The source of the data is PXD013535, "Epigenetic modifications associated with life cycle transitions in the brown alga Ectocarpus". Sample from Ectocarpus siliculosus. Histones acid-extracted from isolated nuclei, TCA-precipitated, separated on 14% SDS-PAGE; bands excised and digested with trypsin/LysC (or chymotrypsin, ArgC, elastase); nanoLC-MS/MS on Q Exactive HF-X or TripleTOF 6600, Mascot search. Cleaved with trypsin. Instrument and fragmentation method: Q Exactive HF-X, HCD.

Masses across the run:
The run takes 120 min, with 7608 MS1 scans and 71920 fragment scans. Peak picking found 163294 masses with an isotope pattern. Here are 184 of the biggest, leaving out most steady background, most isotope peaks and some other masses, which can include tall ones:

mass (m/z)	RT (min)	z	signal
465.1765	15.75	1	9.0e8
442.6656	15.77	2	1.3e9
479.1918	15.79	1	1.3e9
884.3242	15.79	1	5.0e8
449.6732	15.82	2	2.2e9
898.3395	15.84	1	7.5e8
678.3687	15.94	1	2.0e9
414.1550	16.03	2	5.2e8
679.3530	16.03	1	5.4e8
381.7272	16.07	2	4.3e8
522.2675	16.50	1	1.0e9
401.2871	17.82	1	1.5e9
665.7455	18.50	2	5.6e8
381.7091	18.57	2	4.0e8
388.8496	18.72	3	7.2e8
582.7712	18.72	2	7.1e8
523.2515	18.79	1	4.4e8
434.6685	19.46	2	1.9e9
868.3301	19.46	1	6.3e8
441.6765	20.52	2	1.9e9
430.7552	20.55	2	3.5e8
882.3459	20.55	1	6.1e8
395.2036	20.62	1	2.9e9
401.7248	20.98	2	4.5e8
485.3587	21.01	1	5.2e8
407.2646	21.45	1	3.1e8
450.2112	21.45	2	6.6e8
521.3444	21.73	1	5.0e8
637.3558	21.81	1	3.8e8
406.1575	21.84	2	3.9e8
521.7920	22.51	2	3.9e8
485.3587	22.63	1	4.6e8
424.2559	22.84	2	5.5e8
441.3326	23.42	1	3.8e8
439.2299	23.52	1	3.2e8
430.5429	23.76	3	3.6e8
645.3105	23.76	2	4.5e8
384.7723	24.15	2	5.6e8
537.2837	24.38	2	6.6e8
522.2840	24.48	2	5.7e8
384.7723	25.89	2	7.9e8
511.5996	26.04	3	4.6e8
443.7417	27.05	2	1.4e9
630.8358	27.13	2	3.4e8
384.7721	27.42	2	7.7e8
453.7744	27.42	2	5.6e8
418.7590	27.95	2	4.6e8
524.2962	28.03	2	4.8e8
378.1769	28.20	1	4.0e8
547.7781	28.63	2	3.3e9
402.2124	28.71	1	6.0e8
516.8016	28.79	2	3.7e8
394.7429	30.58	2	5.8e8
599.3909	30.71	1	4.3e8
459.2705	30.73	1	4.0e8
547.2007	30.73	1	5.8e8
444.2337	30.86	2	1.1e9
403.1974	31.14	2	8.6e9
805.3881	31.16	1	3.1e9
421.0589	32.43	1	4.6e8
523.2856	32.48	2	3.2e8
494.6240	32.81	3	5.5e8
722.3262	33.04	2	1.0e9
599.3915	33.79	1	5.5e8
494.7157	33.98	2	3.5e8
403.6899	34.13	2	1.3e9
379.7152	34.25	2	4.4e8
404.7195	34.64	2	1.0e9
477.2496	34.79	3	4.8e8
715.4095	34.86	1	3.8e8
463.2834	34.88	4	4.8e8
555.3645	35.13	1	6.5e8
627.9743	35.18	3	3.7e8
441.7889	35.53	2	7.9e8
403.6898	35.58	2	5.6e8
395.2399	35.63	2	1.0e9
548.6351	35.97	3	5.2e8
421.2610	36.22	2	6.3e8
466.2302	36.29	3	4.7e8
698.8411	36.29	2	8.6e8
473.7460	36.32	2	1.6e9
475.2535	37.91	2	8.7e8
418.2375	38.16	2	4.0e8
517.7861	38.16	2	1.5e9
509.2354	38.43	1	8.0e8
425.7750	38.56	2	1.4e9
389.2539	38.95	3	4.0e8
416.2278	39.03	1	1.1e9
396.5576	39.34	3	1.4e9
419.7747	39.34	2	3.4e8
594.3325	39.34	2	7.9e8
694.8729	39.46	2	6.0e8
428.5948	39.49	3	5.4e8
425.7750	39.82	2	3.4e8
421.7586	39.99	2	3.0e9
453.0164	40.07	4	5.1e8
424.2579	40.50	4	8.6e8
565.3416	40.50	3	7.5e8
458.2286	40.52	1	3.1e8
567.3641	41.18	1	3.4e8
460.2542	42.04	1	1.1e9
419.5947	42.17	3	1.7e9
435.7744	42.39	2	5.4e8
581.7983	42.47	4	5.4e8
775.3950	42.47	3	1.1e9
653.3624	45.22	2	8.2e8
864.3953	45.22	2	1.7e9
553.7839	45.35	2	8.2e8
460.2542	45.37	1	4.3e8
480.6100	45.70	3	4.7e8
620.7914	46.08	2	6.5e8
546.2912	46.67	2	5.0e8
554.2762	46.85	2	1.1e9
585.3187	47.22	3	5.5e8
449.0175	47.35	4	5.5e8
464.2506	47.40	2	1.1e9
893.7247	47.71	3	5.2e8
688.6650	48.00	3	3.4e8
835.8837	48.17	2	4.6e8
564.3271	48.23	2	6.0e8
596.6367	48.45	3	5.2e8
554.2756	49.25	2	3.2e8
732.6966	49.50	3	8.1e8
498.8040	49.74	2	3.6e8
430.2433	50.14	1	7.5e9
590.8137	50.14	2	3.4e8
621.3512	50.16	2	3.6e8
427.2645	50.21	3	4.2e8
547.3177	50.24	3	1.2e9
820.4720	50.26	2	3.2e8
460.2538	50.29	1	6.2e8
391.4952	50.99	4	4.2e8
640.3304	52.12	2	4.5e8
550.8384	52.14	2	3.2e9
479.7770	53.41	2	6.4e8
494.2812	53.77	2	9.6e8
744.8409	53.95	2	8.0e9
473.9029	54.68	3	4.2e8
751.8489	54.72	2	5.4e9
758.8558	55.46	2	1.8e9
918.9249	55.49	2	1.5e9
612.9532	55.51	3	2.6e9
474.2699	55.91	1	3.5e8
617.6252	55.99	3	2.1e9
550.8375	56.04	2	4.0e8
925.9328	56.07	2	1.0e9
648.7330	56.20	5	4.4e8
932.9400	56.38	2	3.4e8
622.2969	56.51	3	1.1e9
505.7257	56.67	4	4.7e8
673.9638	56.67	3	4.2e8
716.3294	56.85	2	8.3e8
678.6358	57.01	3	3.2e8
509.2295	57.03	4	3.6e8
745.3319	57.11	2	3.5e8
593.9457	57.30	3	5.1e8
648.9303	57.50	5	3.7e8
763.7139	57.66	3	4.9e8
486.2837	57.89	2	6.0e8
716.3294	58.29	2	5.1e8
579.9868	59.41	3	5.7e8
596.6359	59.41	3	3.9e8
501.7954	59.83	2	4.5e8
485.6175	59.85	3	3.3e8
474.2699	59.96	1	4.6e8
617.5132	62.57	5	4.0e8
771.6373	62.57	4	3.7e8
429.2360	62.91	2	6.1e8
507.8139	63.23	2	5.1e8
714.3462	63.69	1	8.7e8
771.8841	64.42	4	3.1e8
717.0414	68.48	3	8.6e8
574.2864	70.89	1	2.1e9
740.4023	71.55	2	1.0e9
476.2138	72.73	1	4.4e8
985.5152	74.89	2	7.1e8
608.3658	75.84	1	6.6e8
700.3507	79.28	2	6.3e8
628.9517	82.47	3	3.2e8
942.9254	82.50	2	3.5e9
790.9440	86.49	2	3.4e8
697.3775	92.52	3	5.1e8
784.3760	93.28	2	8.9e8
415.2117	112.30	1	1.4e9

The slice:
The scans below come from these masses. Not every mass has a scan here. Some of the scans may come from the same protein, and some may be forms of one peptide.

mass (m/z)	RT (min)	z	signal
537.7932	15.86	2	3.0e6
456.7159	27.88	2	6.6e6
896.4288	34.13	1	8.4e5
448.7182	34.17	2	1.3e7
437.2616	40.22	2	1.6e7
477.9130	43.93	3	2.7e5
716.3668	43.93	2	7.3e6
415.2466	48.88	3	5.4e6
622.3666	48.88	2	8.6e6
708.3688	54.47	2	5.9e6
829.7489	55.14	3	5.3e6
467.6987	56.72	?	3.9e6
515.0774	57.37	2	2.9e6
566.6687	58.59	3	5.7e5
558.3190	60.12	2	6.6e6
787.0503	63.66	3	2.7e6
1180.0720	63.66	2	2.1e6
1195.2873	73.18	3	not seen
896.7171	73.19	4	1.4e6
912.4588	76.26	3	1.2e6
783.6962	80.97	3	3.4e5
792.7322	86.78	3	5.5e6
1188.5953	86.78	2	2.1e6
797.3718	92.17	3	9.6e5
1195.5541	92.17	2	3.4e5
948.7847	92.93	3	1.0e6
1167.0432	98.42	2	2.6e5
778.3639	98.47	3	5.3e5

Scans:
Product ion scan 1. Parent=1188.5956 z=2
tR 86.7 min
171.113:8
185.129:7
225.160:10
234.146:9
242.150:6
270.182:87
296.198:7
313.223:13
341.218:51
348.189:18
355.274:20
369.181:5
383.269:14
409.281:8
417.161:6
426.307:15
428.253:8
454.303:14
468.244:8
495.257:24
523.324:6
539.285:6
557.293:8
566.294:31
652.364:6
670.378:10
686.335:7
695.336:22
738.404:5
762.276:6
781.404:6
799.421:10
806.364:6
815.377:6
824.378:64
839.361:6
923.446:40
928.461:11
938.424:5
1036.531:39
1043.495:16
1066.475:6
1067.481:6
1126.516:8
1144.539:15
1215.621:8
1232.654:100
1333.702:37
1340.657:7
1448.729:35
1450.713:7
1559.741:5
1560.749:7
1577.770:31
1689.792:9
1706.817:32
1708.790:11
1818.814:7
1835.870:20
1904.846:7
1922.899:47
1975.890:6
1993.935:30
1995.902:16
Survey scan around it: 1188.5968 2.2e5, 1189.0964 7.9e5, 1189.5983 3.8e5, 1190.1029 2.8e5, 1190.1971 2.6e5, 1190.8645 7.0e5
Peptide call: LGVIASEEEDTPVLVEEAFNSK (confidence 0.99)
Source protein: fructose-bisphosphatase (FBP, D8LLS2)
Matched peaks:
y2	234.15
y3	348.19
y4	495.26
y5	566.29
y6	695.34
y7	824.38
y8	923.45
y9	1036.53
y11	1232.65
y12	1333.70
y13	1448.73
y14	1577.77
y15	1706.82
y16	1835.87
y17	1922.90
y18	1993.94
b2	171.11
b3	270.18
b4	383.27
b5	454.30
b7	670.38
b8	799.42
b9	928.46
b10	1043.50
b11	1144.54
b13	1340.66
y7-H2O	806.36
y11-NH3	1215.62
y14-NH3	1560.75
y15-NH3	1689.79
b6-H2O	523.32
b7-H2O	652.36
b8-H2O	781.40
a4	355.27
a5	426.31
int(IA)	185.13
int(GVIA)	341.22
int(PVLV)	409.28
int(ASEE)	417.16

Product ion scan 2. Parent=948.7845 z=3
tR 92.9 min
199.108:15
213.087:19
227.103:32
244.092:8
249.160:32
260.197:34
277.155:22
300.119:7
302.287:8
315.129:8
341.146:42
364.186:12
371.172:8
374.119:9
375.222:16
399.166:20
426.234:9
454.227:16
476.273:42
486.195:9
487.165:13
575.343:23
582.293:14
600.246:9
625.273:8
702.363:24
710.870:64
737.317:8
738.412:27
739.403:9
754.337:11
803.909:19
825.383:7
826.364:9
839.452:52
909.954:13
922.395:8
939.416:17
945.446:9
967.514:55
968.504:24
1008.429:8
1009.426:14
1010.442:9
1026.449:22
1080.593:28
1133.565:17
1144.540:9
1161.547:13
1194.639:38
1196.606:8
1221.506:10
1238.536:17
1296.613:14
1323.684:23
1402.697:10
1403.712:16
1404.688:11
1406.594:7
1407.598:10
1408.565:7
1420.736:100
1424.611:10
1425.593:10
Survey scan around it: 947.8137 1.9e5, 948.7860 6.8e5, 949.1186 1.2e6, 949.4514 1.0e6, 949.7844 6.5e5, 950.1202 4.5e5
Peptide call: IYSFNEANSPDWPENLQTYVTDLK (confidence 0.99)
Source protein: fructose-bisphosphatase (FBP, D8LLS2)
Matched peaks:
y2	260.20
y3	375.22
y4	476.27
y5	575.34
y6	738.41
y7	839.45
y8	967.51
y9	1080.59
y10	1194.64
y11	1323.68
y12	1420.74
y12²⁺	710.87
y13²⁺	803.91
y15²⁺	909.95
b2	277.16
b3	364.19
b6	754.34
b7	825.38
b8	939.42
b9	1026.45
b11	1238.54
b12	1424.61
y12-NH3	1403.71
y12-NH3²⁺	702.36
b6-NH3	737.32
b8-NH3	922.40
b9-H2O	1008.43
b9-NH3	1009.43
b11-NH3	1221.51
b12-H2O	1406.59
b12-NH3	1407.60
a2	249.16
int(PE-CO)	199.11
int(PD)	213.09
int(PE)	227.10
int(NE)	244.09
int(SPD)	300.12
int(NEA)	315.13
int(PEN)	341.15
int(PDW)	399.17
int(PENL)	454.23
int(SPDW)	486.20
int(PENLQ)	582.29

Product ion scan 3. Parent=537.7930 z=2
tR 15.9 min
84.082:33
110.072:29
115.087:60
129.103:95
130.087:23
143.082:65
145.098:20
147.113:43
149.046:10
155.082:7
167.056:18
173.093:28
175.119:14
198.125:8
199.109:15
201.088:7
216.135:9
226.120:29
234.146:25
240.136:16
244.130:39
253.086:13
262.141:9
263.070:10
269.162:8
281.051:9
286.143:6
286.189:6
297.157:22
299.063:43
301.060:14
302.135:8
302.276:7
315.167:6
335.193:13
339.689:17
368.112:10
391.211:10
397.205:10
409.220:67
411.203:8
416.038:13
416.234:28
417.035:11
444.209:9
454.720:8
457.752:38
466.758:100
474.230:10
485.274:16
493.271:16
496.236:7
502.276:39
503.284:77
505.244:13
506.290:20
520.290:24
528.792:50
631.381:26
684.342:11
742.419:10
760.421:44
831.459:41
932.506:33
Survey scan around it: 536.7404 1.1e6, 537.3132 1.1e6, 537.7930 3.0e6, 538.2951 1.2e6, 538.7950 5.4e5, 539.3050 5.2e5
Peptide call: AATAEKPATSK (confidence 0.99)
Source protein: fructose-bisphosphatase (FBP, D8LLS2)
Matched peaks:
y1	147.11
y2	234.15
y3	335.19
y5	503.28
y6	631.38
y7	760.42
y8	831.46
y8²⁺	416.23
y9	932.51
y9²⁺	466.76
y10²⁺	502.28
b2	143.08
b3	244.13
b4	315.17
b5	444.21
y1-H2O	129.10
y1-NH3	130.09
y5-H2O	485.27
y7-H2O	742.42
y9-H2O²⁺	457.75
y10-H2O²⁺	493.27
b3-H2O	226.12
b4-H2O	297.16
a2	115.09
a3	216.14
precursor-H2O²⁺	528.79
int(AT-CO)	145.10
int(AT-H2O)	155.08
int(AT)	173.09
int(AE)	201.09
int(TAE)	302.14
Imm-K-NH3	84.08

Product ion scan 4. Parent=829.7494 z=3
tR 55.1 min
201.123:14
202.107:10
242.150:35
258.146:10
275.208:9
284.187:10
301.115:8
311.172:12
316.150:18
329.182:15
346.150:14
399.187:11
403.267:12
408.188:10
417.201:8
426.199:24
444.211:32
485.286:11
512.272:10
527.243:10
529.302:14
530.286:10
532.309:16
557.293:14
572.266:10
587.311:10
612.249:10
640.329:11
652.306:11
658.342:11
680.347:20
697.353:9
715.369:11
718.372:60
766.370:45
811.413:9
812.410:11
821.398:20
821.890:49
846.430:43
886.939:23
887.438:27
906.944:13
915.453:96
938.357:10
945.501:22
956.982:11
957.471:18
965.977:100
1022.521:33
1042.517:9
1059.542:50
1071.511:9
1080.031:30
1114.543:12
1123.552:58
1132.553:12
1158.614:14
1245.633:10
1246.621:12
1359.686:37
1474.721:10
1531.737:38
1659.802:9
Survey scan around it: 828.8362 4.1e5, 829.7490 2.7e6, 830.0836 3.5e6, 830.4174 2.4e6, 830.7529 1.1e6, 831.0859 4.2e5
Peptide call: AGISDLTGLQGDGGSVNVQGEEQKK (confidence 0.99)
Source protein: fructose-bisphosphatase (FBP, D8LLS2)
Matched peaks:
y2	275.21
y3	403.27
y4	532.31
y6	718.37
y7	846.43
y8	945.50
y9	1059.54
y10	1158.61
y11	1245.63
y13	1359.69
y13²⁺	680.35
y14	1474.72
y15	1531.74
y15²⁺	766.37
y16	1659.80
y17²⁺	886.94
y18²⁺	915.45
y19²⁺	965.98
y20²⁺	1022.52
y21²⁺	1080.03
y22²⁺	1123.55
b3	242.15
b4	329.18
b5	444.21
b6	557.29
b7	658.34
b8	715.37
y4-NH3²⁺	258.15
y9-NH3	1042.52
y16-H2O²⁺	821.40
y16-NH3²⁺	821.89
y18-NH3²⁺	906.94
y19-NH3²⁺	957.47
y21-NH3²⁺	1071.51
y22-H2O²⁺	1114.54
b4-H2O	311.17
b5-H2O	426.20
b7-H2O	640.33
b8-H2O	697.35
a6	529.30
int(IS)	201.12
int(QGD)	301.12
int(ISD)	316.15
int(SDLT)	417.20
y17²⁺ isotope	887.44

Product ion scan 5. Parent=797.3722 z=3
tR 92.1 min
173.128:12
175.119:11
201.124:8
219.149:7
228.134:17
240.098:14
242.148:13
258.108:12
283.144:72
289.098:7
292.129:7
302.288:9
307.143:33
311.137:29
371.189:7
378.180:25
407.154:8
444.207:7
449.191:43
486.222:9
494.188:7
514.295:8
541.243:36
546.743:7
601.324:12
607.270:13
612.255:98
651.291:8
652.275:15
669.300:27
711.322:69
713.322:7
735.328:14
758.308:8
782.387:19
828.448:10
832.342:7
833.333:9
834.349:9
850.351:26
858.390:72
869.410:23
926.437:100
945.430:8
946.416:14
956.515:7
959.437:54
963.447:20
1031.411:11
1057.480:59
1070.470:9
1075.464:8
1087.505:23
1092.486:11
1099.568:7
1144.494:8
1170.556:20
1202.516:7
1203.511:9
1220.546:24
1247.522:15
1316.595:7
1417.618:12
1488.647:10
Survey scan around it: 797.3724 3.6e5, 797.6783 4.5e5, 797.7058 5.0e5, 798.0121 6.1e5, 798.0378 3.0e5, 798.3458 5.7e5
Peptide call: INTDYQDLEQLMGSIQYAC(cam)K (confidence 0.99)
Source protein: fructose-bisphosphatase (FBP, D8LLS2)
Matched peaks:
y2	307.14
y3	378.18
y4	541.24
y5	669.30
y6	782.39
y7	869.41
y8	926.44
y9	1057.48
y10	1170.56
b2	228.13
b4	444.21
b5	607.27
b6	735.33
b7	850.35
b8	963.45
b9	1092.49
b10	1220.55
y5-NH3	652.28
b7-H2O	832.34
b7-NH3	833.33
b8-H2O	945.43
b8-NH3	946.42
b9-NH3	1075.46
b10-H2O	1202.52
b10-NH3	1203.51
b11-NH3	1316.60
int(SI-CO)	173.13
int(SI)	201.12
int(EQ-H2O)	240.10
int(QL)	242.15
int(EQ)	258.11
int(YQ)	292.13
int(LEQ)	371.19
int(DYQ)	407.15
int(QDLE)	486.22
int(NTDY)	494.19

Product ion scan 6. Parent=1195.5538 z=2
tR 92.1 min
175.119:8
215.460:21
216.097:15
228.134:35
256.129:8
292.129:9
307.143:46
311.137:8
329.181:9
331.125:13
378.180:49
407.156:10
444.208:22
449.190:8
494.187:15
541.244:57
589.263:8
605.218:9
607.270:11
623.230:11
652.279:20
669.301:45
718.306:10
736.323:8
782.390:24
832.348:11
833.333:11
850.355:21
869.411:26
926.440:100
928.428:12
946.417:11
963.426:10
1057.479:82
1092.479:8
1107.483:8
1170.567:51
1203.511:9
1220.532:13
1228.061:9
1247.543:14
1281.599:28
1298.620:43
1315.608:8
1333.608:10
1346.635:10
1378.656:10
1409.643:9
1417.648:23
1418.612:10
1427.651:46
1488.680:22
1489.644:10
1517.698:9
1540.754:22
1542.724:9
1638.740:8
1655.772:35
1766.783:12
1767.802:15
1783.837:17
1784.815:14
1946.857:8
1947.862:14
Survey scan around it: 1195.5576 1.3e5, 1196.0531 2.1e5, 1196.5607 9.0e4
The same neutral mass as scan 5, in a different charge state and at about the same time. Recurring here: scan 5's y3, y4, y5, y6, y7, y8, y9 and y10.
Peptide call: INTDYQDLEQLMGSIQYAC(cam)K (confidence 0.99)
Source protein: fructose-bisphosphatase (FBP, D8LLS2)
Matched peaks:
y2	307.14
y3	378.18
y4	541.24
y5	669.30
y6	782.39
y7	869.41
y8	926.44
y9	1057.48
y10	1170.57
y11	1298.62
y12	1427.65
y13	1540.75
y14	1655.77
y15	1783.84
b2	228.13
b3	329.18
b4	444.21
b5	607.27
b7	850.36
b9	1092.48
b10	1220.53
b11	1333.61
y5-NH3	652.28
y11-NH3	1281.60
y12-H2O	1409.64
y14-NH3	1638.74
y15-NH3	1766.78
b5-H2O	589.26
b6-NH3	718.31
b7-H2O	832.35
b7-NH3	833.33
b8-NH3	946.42
b10-NH3	1203.51
b11-H2O	1315.61
int(NT)	216.10
int(YQ)	292.13
int(NTD)	331.13
int(DYQ)	407.16
int(NTDY)	494.19

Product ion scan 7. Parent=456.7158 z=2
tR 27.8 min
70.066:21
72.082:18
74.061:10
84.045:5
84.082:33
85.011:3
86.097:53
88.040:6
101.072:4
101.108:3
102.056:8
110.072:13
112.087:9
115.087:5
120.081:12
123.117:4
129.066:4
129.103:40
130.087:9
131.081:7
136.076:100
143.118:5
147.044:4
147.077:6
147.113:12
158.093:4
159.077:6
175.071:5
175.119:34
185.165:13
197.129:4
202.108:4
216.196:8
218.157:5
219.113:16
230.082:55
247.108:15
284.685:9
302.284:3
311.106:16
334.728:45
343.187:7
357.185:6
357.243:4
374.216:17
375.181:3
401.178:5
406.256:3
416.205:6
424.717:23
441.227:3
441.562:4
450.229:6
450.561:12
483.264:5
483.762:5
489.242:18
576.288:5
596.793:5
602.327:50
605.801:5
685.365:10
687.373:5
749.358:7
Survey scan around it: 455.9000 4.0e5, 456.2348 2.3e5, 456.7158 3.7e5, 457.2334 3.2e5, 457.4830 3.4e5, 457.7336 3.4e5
Peptide call: YM(ox)LDQAR (confidence 0.99)
Source protein: fructose-bisphosphatase (FBP, D8LLS2)
Matched peaks:
y1	175.12
y3	374.22
y4	489.24
y5	602.33
y6	749.36
y6²⁺	375.18
b2	311.11
y1-NH3	158.09
y3-NH3	357.19
y6-CH4SO	685.37
y6-CH4SO²⁺	343.19
b2-CH4SO	247.11
precursor-CH4SO²⁺	424.72
Imm-Q-NH3	84.05
Imm-L/I	86.10
Imm-D	88.04
Imm-Q	101.07
Imm-R-NH3	112.09
Imm-Y	136.08

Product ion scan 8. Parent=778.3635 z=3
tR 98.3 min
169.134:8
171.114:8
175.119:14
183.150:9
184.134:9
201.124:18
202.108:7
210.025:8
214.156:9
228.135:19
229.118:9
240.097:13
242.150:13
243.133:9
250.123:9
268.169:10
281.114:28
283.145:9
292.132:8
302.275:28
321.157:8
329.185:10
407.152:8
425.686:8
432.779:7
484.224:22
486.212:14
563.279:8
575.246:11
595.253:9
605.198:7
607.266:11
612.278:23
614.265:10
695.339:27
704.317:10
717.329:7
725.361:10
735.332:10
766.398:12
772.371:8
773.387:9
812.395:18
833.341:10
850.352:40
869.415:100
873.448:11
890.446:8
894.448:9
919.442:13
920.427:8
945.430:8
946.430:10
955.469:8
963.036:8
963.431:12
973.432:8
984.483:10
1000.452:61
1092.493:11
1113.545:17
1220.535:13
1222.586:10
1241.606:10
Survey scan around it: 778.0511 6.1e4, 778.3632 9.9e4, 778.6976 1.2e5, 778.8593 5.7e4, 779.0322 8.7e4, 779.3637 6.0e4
Relative to scan 6, this peptide measures about 57.02 Da lighter. The peaks in common include scan 6's b2, b3, b5, b7, b9 and b10. Shifted by that mass: scan 6's y2 to 250.12, y3 to 321.16, y4 to 484.22, y5 to 612.28, y6 to 725.36.
Peptide call: INTDYQDLEQLMGSIQYACK (confidence 0.99)
Source protein: fructose-bisphosphatase (FBP, D8LLS2)
Matched peaks:
y2	250.12
y3	321.16
y4	484.22
y5	612.28
y6	725.36
y7	812.40
y8	869.42
y9	1000.45
y10	1113.55
y11	1241.61
y16²⁺	945.43
b2	228.14
b3	329.19
b5	607.27
b6	735.33
b7	850.35
b8	963.43
b9	1092.49
b10	1220.54
y5-NH3	595.25
b6-H2O	717.33
b7-NH3	833.34
b8-NH3	946.43
precursor-H2O³⁺	772.37
int(SI)	201.12
int(QL-CO)	214.16
int(DL)	229.12
int(QL)	242.15
int(LE)	243.13
int(DYQ)	407.15

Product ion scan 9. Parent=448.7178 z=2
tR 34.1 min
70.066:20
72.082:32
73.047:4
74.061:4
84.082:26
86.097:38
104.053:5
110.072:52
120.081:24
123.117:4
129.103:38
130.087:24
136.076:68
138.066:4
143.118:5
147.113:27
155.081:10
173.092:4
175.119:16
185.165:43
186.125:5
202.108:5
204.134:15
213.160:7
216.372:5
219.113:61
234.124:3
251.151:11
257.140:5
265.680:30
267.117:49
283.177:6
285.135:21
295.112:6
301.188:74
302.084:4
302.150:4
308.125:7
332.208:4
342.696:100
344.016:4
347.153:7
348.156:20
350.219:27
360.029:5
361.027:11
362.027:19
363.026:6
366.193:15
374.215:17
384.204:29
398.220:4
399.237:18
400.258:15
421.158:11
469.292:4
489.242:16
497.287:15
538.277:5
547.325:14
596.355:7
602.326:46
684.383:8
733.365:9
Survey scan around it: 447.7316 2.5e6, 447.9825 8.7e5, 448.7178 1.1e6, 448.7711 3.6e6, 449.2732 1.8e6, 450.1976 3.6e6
Compared with scan 7, the neutral mass is about 16.00 Da lighter. The peaks in common include that scan's y1, y3, y4 and y5. Shifted by that mass: that scan's b2 to 295.11, y6 to 733.37.
Peptide call: YMLDQAR (confidence 0.99)
Source protein: fructose-bisphosphatase (FBP, D8LLS2)
Matched peaks:
y1	175.12
y3	374.22
y4	489.24
y5	602.33
y6	733.37
b2	295.11
a2	267.12
Imm-L/I	86.10
Imm-M	104.05
Imm-Y	136.08
Apparently also in the isolation window: VLHFVPGK/2 at m/z 448.77, with y1 147.11, y2 204.13, b2 213.16, y3 301.19, b3 350.22, y4 400.26, b4 497.29, y5 547.33, b5 596.36, y6 684.38

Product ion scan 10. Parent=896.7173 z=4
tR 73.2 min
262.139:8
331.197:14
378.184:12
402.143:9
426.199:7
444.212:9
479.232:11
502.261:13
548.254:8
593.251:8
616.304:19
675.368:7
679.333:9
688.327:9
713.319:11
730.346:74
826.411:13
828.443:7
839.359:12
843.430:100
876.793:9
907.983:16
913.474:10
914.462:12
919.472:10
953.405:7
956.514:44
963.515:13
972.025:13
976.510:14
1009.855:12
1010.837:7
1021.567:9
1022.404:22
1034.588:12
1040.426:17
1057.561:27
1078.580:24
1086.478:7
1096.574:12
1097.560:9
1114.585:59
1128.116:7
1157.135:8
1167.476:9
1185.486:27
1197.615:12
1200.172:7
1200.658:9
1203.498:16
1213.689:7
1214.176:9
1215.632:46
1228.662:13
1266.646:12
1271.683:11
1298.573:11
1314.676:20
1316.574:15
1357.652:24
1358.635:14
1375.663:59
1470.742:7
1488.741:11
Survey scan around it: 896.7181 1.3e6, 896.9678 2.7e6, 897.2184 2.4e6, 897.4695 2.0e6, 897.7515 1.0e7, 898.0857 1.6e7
Compared with scan 4, the neutral mass is about 1096.61 Da heavier. Shared peaks include that scan's b5. Shifted by that mass, divided by the ion's charge: scan 4's y13²⁺ to 1228.66 (y23²⁺ here), y15²⁺ to 1314.68 (y25²⁺ here).
Peptide call: AGISDLTGLQGDGGSVNVQGEEQKKLDVISNDVLK (confidence 0.90)
Source protein: fructose-bisphosphatase (FBP, D8LLS2)
Matched peaks:
y6	675.37
y16²⁺	907.98
y17²⁺	972.03
y18²⁺	1021.57
y19²⁺	1078.58
y20²⁺	1128.12
y23²⁺	1228.66
y25²⁺	1314.68
y25³⁺	876.79
y26³⁺	919.47
y29³⁺	1009.86
b5	444.21
b9	828.44
b10	956.51
y17-NH3²⁺	963.52
b5-H2O	426.20

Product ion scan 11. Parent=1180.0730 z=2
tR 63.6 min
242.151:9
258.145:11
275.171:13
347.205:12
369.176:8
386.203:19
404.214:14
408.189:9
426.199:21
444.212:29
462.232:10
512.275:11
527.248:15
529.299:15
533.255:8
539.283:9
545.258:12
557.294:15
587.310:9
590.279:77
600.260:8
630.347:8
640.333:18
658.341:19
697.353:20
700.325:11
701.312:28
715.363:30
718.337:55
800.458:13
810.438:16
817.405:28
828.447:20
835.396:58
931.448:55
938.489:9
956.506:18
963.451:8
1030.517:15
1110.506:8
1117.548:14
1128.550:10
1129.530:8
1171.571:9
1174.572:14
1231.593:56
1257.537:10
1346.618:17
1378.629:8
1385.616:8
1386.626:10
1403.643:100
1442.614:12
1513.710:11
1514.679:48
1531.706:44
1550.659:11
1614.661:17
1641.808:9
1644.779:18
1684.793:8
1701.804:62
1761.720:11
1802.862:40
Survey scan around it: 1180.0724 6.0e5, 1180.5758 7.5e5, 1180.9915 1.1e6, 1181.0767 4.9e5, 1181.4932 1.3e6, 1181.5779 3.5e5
Compared with scan 4, the neutral mass is about 128.09 Da lighter. The peaks in common include that scan's b3, b5, b6, b7 and b8. Shifted by that mass: scan 4's y3 to 275.17 (y2 here), y4 to 404.21 (y3 here), y6 to 590.28 (y5 here), y7 to 718.34 (y6 here), y8 to 817.41 (y7 here).
Peptide call: AGISDLTGLQGDGGSVNVQGEEQK (confidence 0.99)
Source protein: fructose-bisphosphatase (FBP, D8LLS2)
Matched peaks:
y2	275.17
y3	404.21
y4	533.26
y5	590.28
y6	718.34
y7	817.41
y8	931.45
y9	1030.52
y10	1117.55
y11	1174.57
y12	1231.59
y13	1346.62
y14	1403.64
y15	1531.71
y16	1644.78
y17	1701.80
y18	1802.86
b3	242.15
b5	444.21
b6	557.29
b7	658.34
b8	715.36
b9	828.45
b10	956.51
b12	1128.55
b18	1641.81
y2-NH3	258.15
y3-H2O	386.20
y6-H2O	700.33
y6-NH3	701.31
y14-NH3	1386.63
y15-NH3	1514.68
y17-NH3	1684.79
b5-H2O	426.20
b6-H2O	539.28
b7-H2O	640.33
b8-H2O	697.35
b9-H2O	810.44
b10-H2O	938.49
a6	529.30
a7	630.35
a9	800.46
precursor-NH3²⁺	1171.57

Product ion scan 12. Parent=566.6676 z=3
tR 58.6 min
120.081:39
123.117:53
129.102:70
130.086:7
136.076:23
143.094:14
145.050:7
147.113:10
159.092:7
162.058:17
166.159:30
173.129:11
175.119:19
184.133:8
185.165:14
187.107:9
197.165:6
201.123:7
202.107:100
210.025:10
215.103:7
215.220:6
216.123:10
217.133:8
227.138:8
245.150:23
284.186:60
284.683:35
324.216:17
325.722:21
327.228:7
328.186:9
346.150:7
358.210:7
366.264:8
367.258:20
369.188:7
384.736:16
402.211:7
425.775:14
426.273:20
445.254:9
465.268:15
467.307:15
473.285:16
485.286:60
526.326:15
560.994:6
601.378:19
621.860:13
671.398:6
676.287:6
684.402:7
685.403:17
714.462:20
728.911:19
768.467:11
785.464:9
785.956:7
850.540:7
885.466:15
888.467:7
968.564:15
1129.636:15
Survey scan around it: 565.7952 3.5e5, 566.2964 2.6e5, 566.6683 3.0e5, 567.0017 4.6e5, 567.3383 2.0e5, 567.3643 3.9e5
Peptide call: KLDVISNDVLKNALR (confidence 0.90)
Source protein: fructose-bisphosphatase (FBP, D8LLS2)
Matched peaks:
y1	175.12
y4	473.29
y5	601.38
y6	714.46
y10	1129.64
y11²⁺	621.86
y12²⁺	671.40
y13²⁺	728.91
b8	885.47
precursor-NH3³⁺	560.99

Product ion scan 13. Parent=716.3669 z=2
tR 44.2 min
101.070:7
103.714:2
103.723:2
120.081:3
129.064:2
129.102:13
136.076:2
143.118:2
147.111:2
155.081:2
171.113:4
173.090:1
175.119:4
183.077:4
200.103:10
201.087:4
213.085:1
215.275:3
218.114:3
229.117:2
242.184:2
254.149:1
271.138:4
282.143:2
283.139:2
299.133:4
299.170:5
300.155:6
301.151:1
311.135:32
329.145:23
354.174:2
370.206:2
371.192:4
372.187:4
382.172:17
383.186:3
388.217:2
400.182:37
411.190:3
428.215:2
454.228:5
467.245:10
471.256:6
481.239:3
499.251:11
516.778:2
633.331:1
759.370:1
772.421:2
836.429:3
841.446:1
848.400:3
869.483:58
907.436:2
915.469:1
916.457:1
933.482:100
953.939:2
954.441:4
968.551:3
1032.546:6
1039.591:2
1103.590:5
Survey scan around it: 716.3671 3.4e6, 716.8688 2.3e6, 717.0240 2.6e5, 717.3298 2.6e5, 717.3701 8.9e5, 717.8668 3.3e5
Peptide call: EAQAVPGGVM(ox)TLSR (confidence 0.90)
Source protein: fructose-bisphosphatase (FBP, D8LLS2)
Matched peaks:
y1	175.12
y8	836.43
y9	933.48
y9²⁺	467.25
y10	1032.55
y10²⁺	516.78
y11	1103.59
b2	201.09
b3	329.15
b4	400.18
b5	499.25
y9-CH4SO	869.48
y9-H2O	915.47
y9-NH3	916.46
y10-CH4SO	968.55
y11-CH4SO	1039.59
b2-H2O	183.08
b3-H2O	311.14
b4-H2O	382.17
b5-H2O	481.24
a2	173.09
a3	301.15
a4	372.19
a5	471.26
int(AV-CO)	143.12
int(PG)	155.08
int(AV)	171.11
int(AQ)	200.10
int(VPG)	254.15
int(AQA)	271.14
int(QAV)	299.17
int(AQAV)	370.21
Imm-Q	101.07

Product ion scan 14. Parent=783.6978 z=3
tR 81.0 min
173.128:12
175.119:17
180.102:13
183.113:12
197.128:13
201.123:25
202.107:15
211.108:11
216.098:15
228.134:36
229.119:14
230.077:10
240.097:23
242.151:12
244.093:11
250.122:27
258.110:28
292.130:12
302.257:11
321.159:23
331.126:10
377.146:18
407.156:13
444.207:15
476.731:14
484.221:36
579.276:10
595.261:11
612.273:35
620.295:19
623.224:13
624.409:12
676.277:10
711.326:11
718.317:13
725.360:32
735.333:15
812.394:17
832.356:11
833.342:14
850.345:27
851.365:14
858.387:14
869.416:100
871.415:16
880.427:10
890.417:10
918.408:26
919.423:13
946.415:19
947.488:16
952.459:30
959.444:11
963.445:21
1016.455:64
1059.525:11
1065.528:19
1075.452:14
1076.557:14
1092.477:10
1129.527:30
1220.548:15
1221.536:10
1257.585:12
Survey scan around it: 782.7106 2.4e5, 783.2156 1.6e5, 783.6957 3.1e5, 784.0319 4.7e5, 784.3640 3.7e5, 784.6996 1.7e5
Against scan 8, this peptide measures about 16.00 Da heavier. Shared peaks include that scan's b10, y2, y3, y4, y5, y6, y7 and y8. Moved by the same mass: that scan's y9 to 1016.46, y10 to 1129.53, y11 to 1257.59.
Peptide call: INTDYQDLEQLM(ox)GSIQYACK (confidence 0.99)
Source protein: fructose-bisphosphatase (FBP, D8LLS2)
Matched peaks:
y2	250.12
y3	321.16
y4	484.22
y5	612.27
y6	725.36
y7	812.39
y8	869.42
y9	1016.46
y10	1129.53
y11	1257.59
b2	228.13
b4	444.21
b6	735.33
b7	850.35
b8	963.45
b9	1092.48
b10	1220.55
y5-NH3	595.26
y9-CH4SO	952.46
y11-H2O²⁺	620.30
b2-NH3	211.11
b6-NH3	718.32
b7-H2O	832.36
b7-NH3	833.34
b8-NH3	946.42
b9-NH3	1075.45
int(SI-CO)	173.13
int(SI-H2O)	183.11
int(SI)	201.12
int(NT)	216.10
int(DL)	229.12
int(EQ-H2O)	240.10
int(QL)	242.15
int(QD)	244.09
int(EQ)	258.11
int(YQ)	292.13
int(NTD)	331.13
int(DYQ)	407.16

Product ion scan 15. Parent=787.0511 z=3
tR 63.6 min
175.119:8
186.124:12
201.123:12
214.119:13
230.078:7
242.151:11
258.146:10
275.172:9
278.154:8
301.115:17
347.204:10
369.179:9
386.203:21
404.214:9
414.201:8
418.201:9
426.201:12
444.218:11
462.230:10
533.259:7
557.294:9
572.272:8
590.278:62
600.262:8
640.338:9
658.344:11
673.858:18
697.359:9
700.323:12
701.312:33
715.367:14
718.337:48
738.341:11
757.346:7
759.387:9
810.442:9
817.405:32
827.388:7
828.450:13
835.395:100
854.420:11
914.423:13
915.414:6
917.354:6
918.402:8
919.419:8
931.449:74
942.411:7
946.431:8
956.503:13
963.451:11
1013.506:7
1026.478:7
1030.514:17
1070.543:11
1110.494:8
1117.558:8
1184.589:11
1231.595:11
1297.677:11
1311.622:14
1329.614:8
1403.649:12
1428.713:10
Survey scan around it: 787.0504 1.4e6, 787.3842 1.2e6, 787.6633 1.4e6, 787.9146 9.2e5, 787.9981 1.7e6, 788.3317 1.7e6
Same neutral mass as scan 11, in a different charge state and at about the same time. The peaks in common include that scan's y5, y6, y7, y8, y9, y10, y12 and y14.
Peptide call: AGISDLTGLQGDGGSVNVQGEEQK (confidence 0.99)
Source protein: fructose-bisphosphatase (FBP, D8LLS2)
Matched peaks:
y2	275.17
y3	404.21
y4	533.26
y5	590.28
y6	718.34
y7	817.41
y8	931.45
y9	1030.51
y10	1117.56
y12	1231.60
y14	1403.65
b3	242.15
b6	557.29
b7	658.34
b8	715.37
b9	828.45
b10	956.50
b15	1329.61
b16	1428.71
y2-NH3	258.15
y3-H2O	386.20
y5-H2O	572.27
y6-H2O	700.32
y6-NH3	701.31
y8-NH3	914.42
y9-NH3	1013.51
y15-H2O²⁺	757.35
b5-H2O	426.20
b7-H2O	640.34
b8-H2O	697.36
b9-H2O	810.44
b15-H2O	1311.62
int(VN-CO)	186.12
int(IS)	201.12
int(VN)	214.12
int(GDG)	230.08
int(QGD)	301.12
int(LQGD)	414.20

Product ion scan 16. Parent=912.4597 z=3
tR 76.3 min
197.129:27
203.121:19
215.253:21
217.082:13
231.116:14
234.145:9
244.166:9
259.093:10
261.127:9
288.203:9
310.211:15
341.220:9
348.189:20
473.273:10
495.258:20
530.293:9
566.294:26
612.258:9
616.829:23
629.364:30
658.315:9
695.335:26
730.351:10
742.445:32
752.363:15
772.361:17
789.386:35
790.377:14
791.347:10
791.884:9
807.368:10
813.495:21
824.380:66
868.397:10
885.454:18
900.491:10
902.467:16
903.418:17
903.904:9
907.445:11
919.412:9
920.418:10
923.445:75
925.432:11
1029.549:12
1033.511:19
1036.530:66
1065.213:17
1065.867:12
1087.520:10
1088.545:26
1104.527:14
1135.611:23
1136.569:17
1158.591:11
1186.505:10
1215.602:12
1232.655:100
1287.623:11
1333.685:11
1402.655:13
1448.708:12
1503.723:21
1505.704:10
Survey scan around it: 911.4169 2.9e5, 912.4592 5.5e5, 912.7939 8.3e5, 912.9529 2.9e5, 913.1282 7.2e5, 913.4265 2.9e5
Compared with scan 1, the neutral mass is about 359.18 Da heavier. The peaks in common include that scan's y5, y6, y7, y8, y9, y11, y12 and y13. Moved by the same mass: that scan's b2 to 530.29 (b6 here), b3 to 629.36 (b7 here), b4 to 742.45 (b8 here), b5 to 813.50 (b9 here), b7 to 1029.55 (b11 here).
Peptide call: SSGKLGVIASEEEDTPVLVEEAFNSK (confidence 0.99)
Source protein: fructose-bisphosphatase (FBP, D8LLS2)
Matched peaks:
y2	234.15
y3	348.19
y4	495.26
y5	566.29
y6	695.34
y7	824.38
y8	923.45
y9	1036.53
y10	1135.61
y11	1232.66
y11²⁺	616.83
y12	1333.69
y13	1448.71
y14²⁺	789.39
b5	473.27
b6	530.29
b7	629.36
b8	742.45
b9	813.50
b11	1029.55
b12	1158.59
b13	1287.62
b14	1402.66
b15	1503.72
b15²⁺	752.36
b16-H2O²⁺	791.88
int(PV)	197.13
int(SE)	217.08
int(EE)	259.09
int(PVL)	310.21
int(GVIA)	341.22

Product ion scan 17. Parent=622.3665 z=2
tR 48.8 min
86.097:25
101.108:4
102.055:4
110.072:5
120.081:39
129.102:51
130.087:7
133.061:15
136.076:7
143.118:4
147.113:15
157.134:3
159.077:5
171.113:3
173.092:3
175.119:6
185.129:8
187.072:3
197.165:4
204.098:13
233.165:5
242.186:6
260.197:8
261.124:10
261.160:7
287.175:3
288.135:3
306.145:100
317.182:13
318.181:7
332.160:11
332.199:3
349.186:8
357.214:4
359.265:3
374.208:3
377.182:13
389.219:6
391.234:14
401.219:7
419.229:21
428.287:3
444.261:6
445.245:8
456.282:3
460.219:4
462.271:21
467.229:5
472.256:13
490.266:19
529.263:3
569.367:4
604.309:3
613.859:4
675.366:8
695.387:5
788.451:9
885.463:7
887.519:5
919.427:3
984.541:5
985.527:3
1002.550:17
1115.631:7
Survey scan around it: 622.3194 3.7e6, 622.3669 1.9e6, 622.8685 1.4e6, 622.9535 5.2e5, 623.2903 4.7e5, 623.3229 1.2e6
Relative to scan 12, the neutral mass is about 454.26 Da lighter. The peaks in common include scan 12's b8. Moved by the same mass, divided by the ion's charge: that scan's y5 to 147.11 (y1 here), y6 to 260.20 (y2 here), y10 to 675.37 (y6 here), y12²⁺ to 444.26 (y8²⁺ here).
Peptide call: KLDVISNDVLK (confidence 0.99)
Source protein: fructose-bisphosphatase (FBP, D8LLS2)
Matched peaks:
y1	147.11
y2	260.20
y3	359.27
y6	675.37
y7	788.45
y8	887.52
y8²⁺	444.26
y9	1002.55
y10	1115.63
b2	242.19
b3	357.21
b4	456.28
b5	569.37
b8	885.46
b9	984.54
y1-H2O	129.10
y1-NH3	130.09
y9-NH3	985.53
a1	101.11
a4	428.29
precursor-NH3²⁺	613.86
Imm-L/I	86.10

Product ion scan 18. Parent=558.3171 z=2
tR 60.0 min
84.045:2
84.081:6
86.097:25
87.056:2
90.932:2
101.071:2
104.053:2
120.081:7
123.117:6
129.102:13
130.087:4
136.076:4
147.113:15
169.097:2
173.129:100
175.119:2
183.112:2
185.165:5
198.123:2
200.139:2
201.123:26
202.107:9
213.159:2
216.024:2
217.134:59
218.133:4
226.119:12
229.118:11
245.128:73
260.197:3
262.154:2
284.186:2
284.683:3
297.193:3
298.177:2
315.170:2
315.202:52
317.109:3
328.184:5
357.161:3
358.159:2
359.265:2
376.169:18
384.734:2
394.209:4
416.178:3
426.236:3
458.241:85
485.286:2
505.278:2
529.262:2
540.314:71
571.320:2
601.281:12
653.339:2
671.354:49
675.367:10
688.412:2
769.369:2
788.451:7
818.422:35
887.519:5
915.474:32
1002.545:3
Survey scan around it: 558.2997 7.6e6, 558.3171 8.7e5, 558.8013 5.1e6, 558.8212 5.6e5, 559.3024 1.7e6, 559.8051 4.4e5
Compared with scan 17, this peptide measures about 128.10 Da lighter. Shared peaks include scan 17's y1, y2, y3, y6, y7, y8 and y9. Moved by the same mass: scan 17's b3 to 229.12 (b2 here), b4 to 328.18 (b3 here).
Peptide call: LDVISNDVLK (confidence 0.90)
Source protein: fructose-bisphosphatase (FBP, D8LLS2)
Matched peaks:
y1	147.11
y2	260.20
y3	359.27
y6	675.37
y7	788.45
y8	887.52
y9	1002.55
b2	229.12
b3	328.18
y1-H2O	129.10
y1-NH3	130.09
a2	201.12
Imm-K-NH3	84.08
Imm-L/I	86.10
Imm-N	87.06
Apparently also in the isolation window: SLPFMPQPAK/2 at m/z 558.30, with b3 298.18, y3 315.20, y5 540.31, y6 671.35, y7 818.42, y8 915.47

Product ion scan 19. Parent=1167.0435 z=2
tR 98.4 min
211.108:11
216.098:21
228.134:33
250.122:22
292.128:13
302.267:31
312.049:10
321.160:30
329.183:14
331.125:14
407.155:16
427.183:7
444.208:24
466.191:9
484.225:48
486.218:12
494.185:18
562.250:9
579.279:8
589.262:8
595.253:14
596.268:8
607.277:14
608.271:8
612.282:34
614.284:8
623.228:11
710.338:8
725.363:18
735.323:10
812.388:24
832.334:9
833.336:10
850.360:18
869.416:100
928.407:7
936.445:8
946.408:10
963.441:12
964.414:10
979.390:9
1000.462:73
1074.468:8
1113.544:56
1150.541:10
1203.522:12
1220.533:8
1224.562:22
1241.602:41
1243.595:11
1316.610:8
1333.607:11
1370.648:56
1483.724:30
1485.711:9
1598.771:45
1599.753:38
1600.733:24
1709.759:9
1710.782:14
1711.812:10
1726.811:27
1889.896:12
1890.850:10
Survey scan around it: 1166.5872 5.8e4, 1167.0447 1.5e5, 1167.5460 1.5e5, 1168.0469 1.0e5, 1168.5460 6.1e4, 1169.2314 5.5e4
Same neutral mass as scan 8, at another charge and at about the same time. Shared peaks include scan 8's y4, y5, y6, y7, y8, y9, y10 and y11.
Peptide call: INTDYQDLEQLMGSIQYACK (confidence 0.99)
Source protein: fructose-bisphosphatase (FBP, D8LLS2)
Matched peaks:
y2	250.12
y3	321.16
y4	484.23
y5	612.28
y6	725.36
y7	812.39
y8	869.42
y9	1000.46
y10	1113.54
y11	1241.60
y12	1370.65
y13	1483.72
y14	1598.77
y15	1726.81
y16	1889.90
b2	228.13
b3	329.18
b4	444.21
b5	607.28
b6	735.32
b7	850.36
b8	963.44
b10	1220.53
b11	1333.61
y5-NH3	595.25
y11-NH3	1224.56
y15-NH3	1709.76
y16-H2O²⁺	936.45
b2-NH3	211.11
b4-NH3	427.18
b5-H2O	589.26
b7-H2O	832.33
b7-NH3	833.34
b8-NH3	946.41
b9-H2O	1074.47
b10-NH3	1203.52
b11-NH3	1316.61
a5	579.28
int(NT)	216.10
int(YQ)	292.13
int(NTD)	331.13
int(DYQ)	407.16
int(QDLE)	486.22
int(NTDY)	494.19

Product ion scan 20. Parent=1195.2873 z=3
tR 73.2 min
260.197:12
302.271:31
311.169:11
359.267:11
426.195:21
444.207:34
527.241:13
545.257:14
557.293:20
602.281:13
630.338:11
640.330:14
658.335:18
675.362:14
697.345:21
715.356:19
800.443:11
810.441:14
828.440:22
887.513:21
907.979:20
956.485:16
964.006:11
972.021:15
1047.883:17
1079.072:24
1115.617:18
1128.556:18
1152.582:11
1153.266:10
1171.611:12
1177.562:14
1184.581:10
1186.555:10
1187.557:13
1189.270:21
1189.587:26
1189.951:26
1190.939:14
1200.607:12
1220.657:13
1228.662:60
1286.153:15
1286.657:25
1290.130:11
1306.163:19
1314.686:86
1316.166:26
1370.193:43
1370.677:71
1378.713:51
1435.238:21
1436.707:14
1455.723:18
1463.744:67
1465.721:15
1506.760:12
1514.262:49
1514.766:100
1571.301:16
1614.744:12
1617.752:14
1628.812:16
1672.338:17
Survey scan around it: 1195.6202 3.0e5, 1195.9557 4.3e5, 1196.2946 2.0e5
Same neutral mass as scan 10, in a different charge state and at about the same time. Recurring here: scan 10's b5, b9, y6, y16²⁺, y17²⁺, y23²⁺ and y25²⁺.
Peptide call: AGISDLTGLQGDGGSVNVQGEEQKKLDVISNDVLK (confidence 0.90)
Source protein: fructose-bisphosphatase (FBP, D8LLS2)
Matched peaks:
y2	260.20
y3	359.27
y6	675.36
y8	887.51
y10	1115.62
y16²⁺	907.98
y17²⁺	972.02
y21²⁺	1171.61
y23²⁺	1228.66
y24²⁺	1286.15
y25²⁺	1314.69
y26²⁺	1378.71
y27²⁺	1435.24
y28²⁺	1463.74
y29²⁺	1514.26
b5	444.21
b6	557.29
b7	658.34
b8	715.36
b9	828.44
b10	956.49
b12	1128.56
y25-NH3²⁺	1306.16
y26-NH3²⁺	1370.19
b4-H2O	311.17
b5-H2O	426.20
b7-H2O	640.33
b8-H2O	697.35
b9-H2O	810.44
a7	630.34
a9	800.44
precursor-H2O³⁺	1189.27
precursor-NH3³⁺	1189.59
y24²⁺ isotope	1286.66
y29²⁺ isotope	1514.77

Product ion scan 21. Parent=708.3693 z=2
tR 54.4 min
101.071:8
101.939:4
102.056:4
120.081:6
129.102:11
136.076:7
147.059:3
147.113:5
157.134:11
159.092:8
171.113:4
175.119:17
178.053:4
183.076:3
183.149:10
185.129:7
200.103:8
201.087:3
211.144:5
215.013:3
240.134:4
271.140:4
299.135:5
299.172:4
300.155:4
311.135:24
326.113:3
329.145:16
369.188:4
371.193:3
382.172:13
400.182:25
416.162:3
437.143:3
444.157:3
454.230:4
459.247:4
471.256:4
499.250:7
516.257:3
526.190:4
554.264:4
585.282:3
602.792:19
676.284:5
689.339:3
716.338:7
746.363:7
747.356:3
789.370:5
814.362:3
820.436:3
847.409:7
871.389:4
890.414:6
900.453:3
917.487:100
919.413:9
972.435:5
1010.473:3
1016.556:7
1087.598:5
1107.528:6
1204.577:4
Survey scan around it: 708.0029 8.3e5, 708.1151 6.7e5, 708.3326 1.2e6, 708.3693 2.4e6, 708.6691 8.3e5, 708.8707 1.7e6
Against scan 13, this peptide measures about 16.00 Da lighter. Recurring here: scan 13's b2, b3, b4, b5 and y1. Moved by the same mass, divided by the ion's charge: that scan's y8 to 820.44, y9 to 917.49, y9²⁺ to 459.25, y10 to 1016.56, y11 to 1087.60.
Peptide call: EAQAVPGGVMTLSR (confidence 0.90)
Source protein: fructose-bisphosphatase (FBP, D8LLS2)
Matched peaks:
y1	175.12
y8	820.44
y9	917.49
y9²⁺	459.25
y10	1016.56
y11	1087.60
b2	201.09
b3	329.15
b4	400.18
b5	499.25
y9-NH3	900.45
b2-H2O	183.08
b3-H2O	311.14
b4-H2O	382.17
a1	102.06
a5	471.26
int(AV)	171.11
int(AQ)	200.10
int(AQA)	271.14
int(QAV)	299.17
Imm-Q	101.07

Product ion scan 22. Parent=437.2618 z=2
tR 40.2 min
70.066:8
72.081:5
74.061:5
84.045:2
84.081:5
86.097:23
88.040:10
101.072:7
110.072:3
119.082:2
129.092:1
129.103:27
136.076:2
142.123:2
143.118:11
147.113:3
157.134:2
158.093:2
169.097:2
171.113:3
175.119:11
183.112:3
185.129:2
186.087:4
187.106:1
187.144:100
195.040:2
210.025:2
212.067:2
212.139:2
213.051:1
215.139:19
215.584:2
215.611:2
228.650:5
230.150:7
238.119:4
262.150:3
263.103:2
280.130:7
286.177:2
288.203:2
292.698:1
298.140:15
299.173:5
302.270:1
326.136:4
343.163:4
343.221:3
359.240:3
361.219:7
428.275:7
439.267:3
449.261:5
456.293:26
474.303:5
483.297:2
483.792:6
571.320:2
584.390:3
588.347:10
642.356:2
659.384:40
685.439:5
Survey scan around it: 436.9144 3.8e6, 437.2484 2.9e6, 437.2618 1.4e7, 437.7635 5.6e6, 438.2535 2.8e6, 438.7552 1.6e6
Peptide call: TIANLVSR (confidence 0.99)
Source protein: fructose-bisphosphatase (FBP, D8LLS2)
Matched peaks:
y1	175.12
y2	262.15
y3	361.22
y4	474.30
y5	588.35
y6	659.38
b2	215.14
b3	286.18
y1-NH3	158.09
y4-H2O	456.29
y4-H2O²⁺	228.65
y5-NH3	571.32
y6-NH3	642.36
a1	74.06
a2	187.14
int(IA-CO)	157.13
int(IA)	185.13
int(AN)	186.09
int(IAN)	299.17
Imm-V	72.08
Imm-L/I	86.10

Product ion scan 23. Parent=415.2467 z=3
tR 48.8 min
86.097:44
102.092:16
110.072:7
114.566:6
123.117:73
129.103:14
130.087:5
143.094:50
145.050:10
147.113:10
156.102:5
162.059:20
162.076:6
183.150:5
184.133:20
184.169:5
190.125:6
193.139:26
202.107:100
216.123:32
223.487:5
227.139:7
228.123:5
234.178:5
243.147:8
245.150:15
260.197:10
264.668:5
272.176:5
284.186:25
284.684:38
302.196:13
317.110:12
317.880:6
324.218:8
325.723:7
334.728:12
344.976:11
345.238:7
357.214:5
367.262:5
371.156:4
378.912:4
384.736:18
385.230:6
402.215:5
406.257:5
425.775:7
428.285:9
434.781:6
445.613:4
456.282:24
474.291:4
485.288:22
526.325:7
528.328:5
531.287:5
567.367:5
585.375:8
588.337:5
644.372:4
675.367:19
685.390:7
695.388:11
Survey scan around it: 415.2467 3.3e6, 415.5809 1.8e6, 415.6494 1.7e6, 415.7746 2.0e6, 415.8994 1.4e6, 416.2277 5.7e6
Same neutral mass as scan 17, at another charge and at about the same time. The peaks in common include that scan's b3, b4, y1, y2 and y6.
Peptide call: KLDVISNDVLK (confidence 0.90)
Source protein: fructose-bisphosphatase (FBP, D8LLS2)
Matched peaks:
y1	147.11
y2	260.20
y4	474.29
y5	588.34
y6	675.37
b3	357.21
b4	456.28
y1-H2O	129.10
y1-NH3	130.09
a4	428.29
Imm-L/I	86.10

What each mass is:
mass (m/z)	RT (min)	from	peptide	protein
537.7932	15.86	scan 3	AATAEKPATSK	FBP
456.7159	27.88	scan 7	YM(ox)LDQAR	FBP
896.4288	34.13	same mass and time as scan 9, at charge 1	YMLDQAR	FBP
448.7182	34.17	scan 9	YMLDQAR	FBP
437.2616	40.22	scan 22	TIANLVSR	FBP
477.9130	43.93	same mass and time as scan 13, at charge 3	EAQAVPGGVM(ox)TLSR	FBP
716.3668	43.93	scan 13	EAQAVPGGVM(ox)TLSR	FBP
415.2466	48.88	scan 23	KLDVISNDVLK	FBP
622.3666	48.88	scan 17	KLDVISNDVLK	FBP
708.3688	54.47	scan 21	EAQAVPGGVMTLSR	FBP
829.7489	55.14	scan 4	AGISDLTGLQGDGGSVNVQGEEQKK	FBP
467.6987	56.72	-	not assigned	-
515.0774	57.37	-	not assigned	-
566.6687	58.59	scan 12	KLDVISNDVLKNALR	FBP
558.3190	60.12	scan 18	LDVISNDVLK	FBP
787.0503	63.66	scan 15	AGISDLTGLQGDGGSVNVQGEEQK	FBP
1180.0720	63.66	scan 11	AGISDLTGLQGDGGSVNVQGEEQK	FBP
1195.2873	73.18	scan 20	AGISDLTGLQGDGGSVNVQGEEQKKLDVISNDVLK	FBP
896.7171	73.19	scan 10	AGISDLTGLQGDGGSVNVQGEEQKKLDVISNDVLK	FBP
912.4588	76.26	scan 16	SSGKLGVIASEEEDTPVLVEEAFNSK	FBP
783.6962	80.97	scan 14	INTDYQDLEQLM(ox)GSIQYACK	FBP
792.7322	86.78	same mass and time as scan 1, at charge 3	LGVIASEEEDTPVLVEEAFNSK	FBP
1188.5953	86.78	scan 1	LGVIASEEEDTPVLVEEAFNSK	FBP
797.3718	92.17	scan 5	INTDYQDLEQLMGSIQYAC(cam)K	FBP
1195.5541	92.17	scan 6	INTDYQDLEQLMGSIQYAC(cam)K	FBP
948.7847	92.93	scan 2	IYSFNEANSPDWPENLQTYVTDLK	FBP
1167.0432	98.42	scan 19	INTDYQDLEQLMGSIQYACK	FBP
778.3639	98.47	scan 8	INTDYQDLEQLMGSIQYACK	FBP

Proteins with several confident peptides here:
- Scans 1, 2, 3, 4, 5, 6, 7, 8, 9, 10, 11, 12, 13, 14, 15, 16, 17, 18, 19, 20, 21, 22 and 23: 14 peptides of fructose-bisphosphatase (FBP, D8LLS2). These scans cover residues 44-168 and 276-299 of its 406 residues.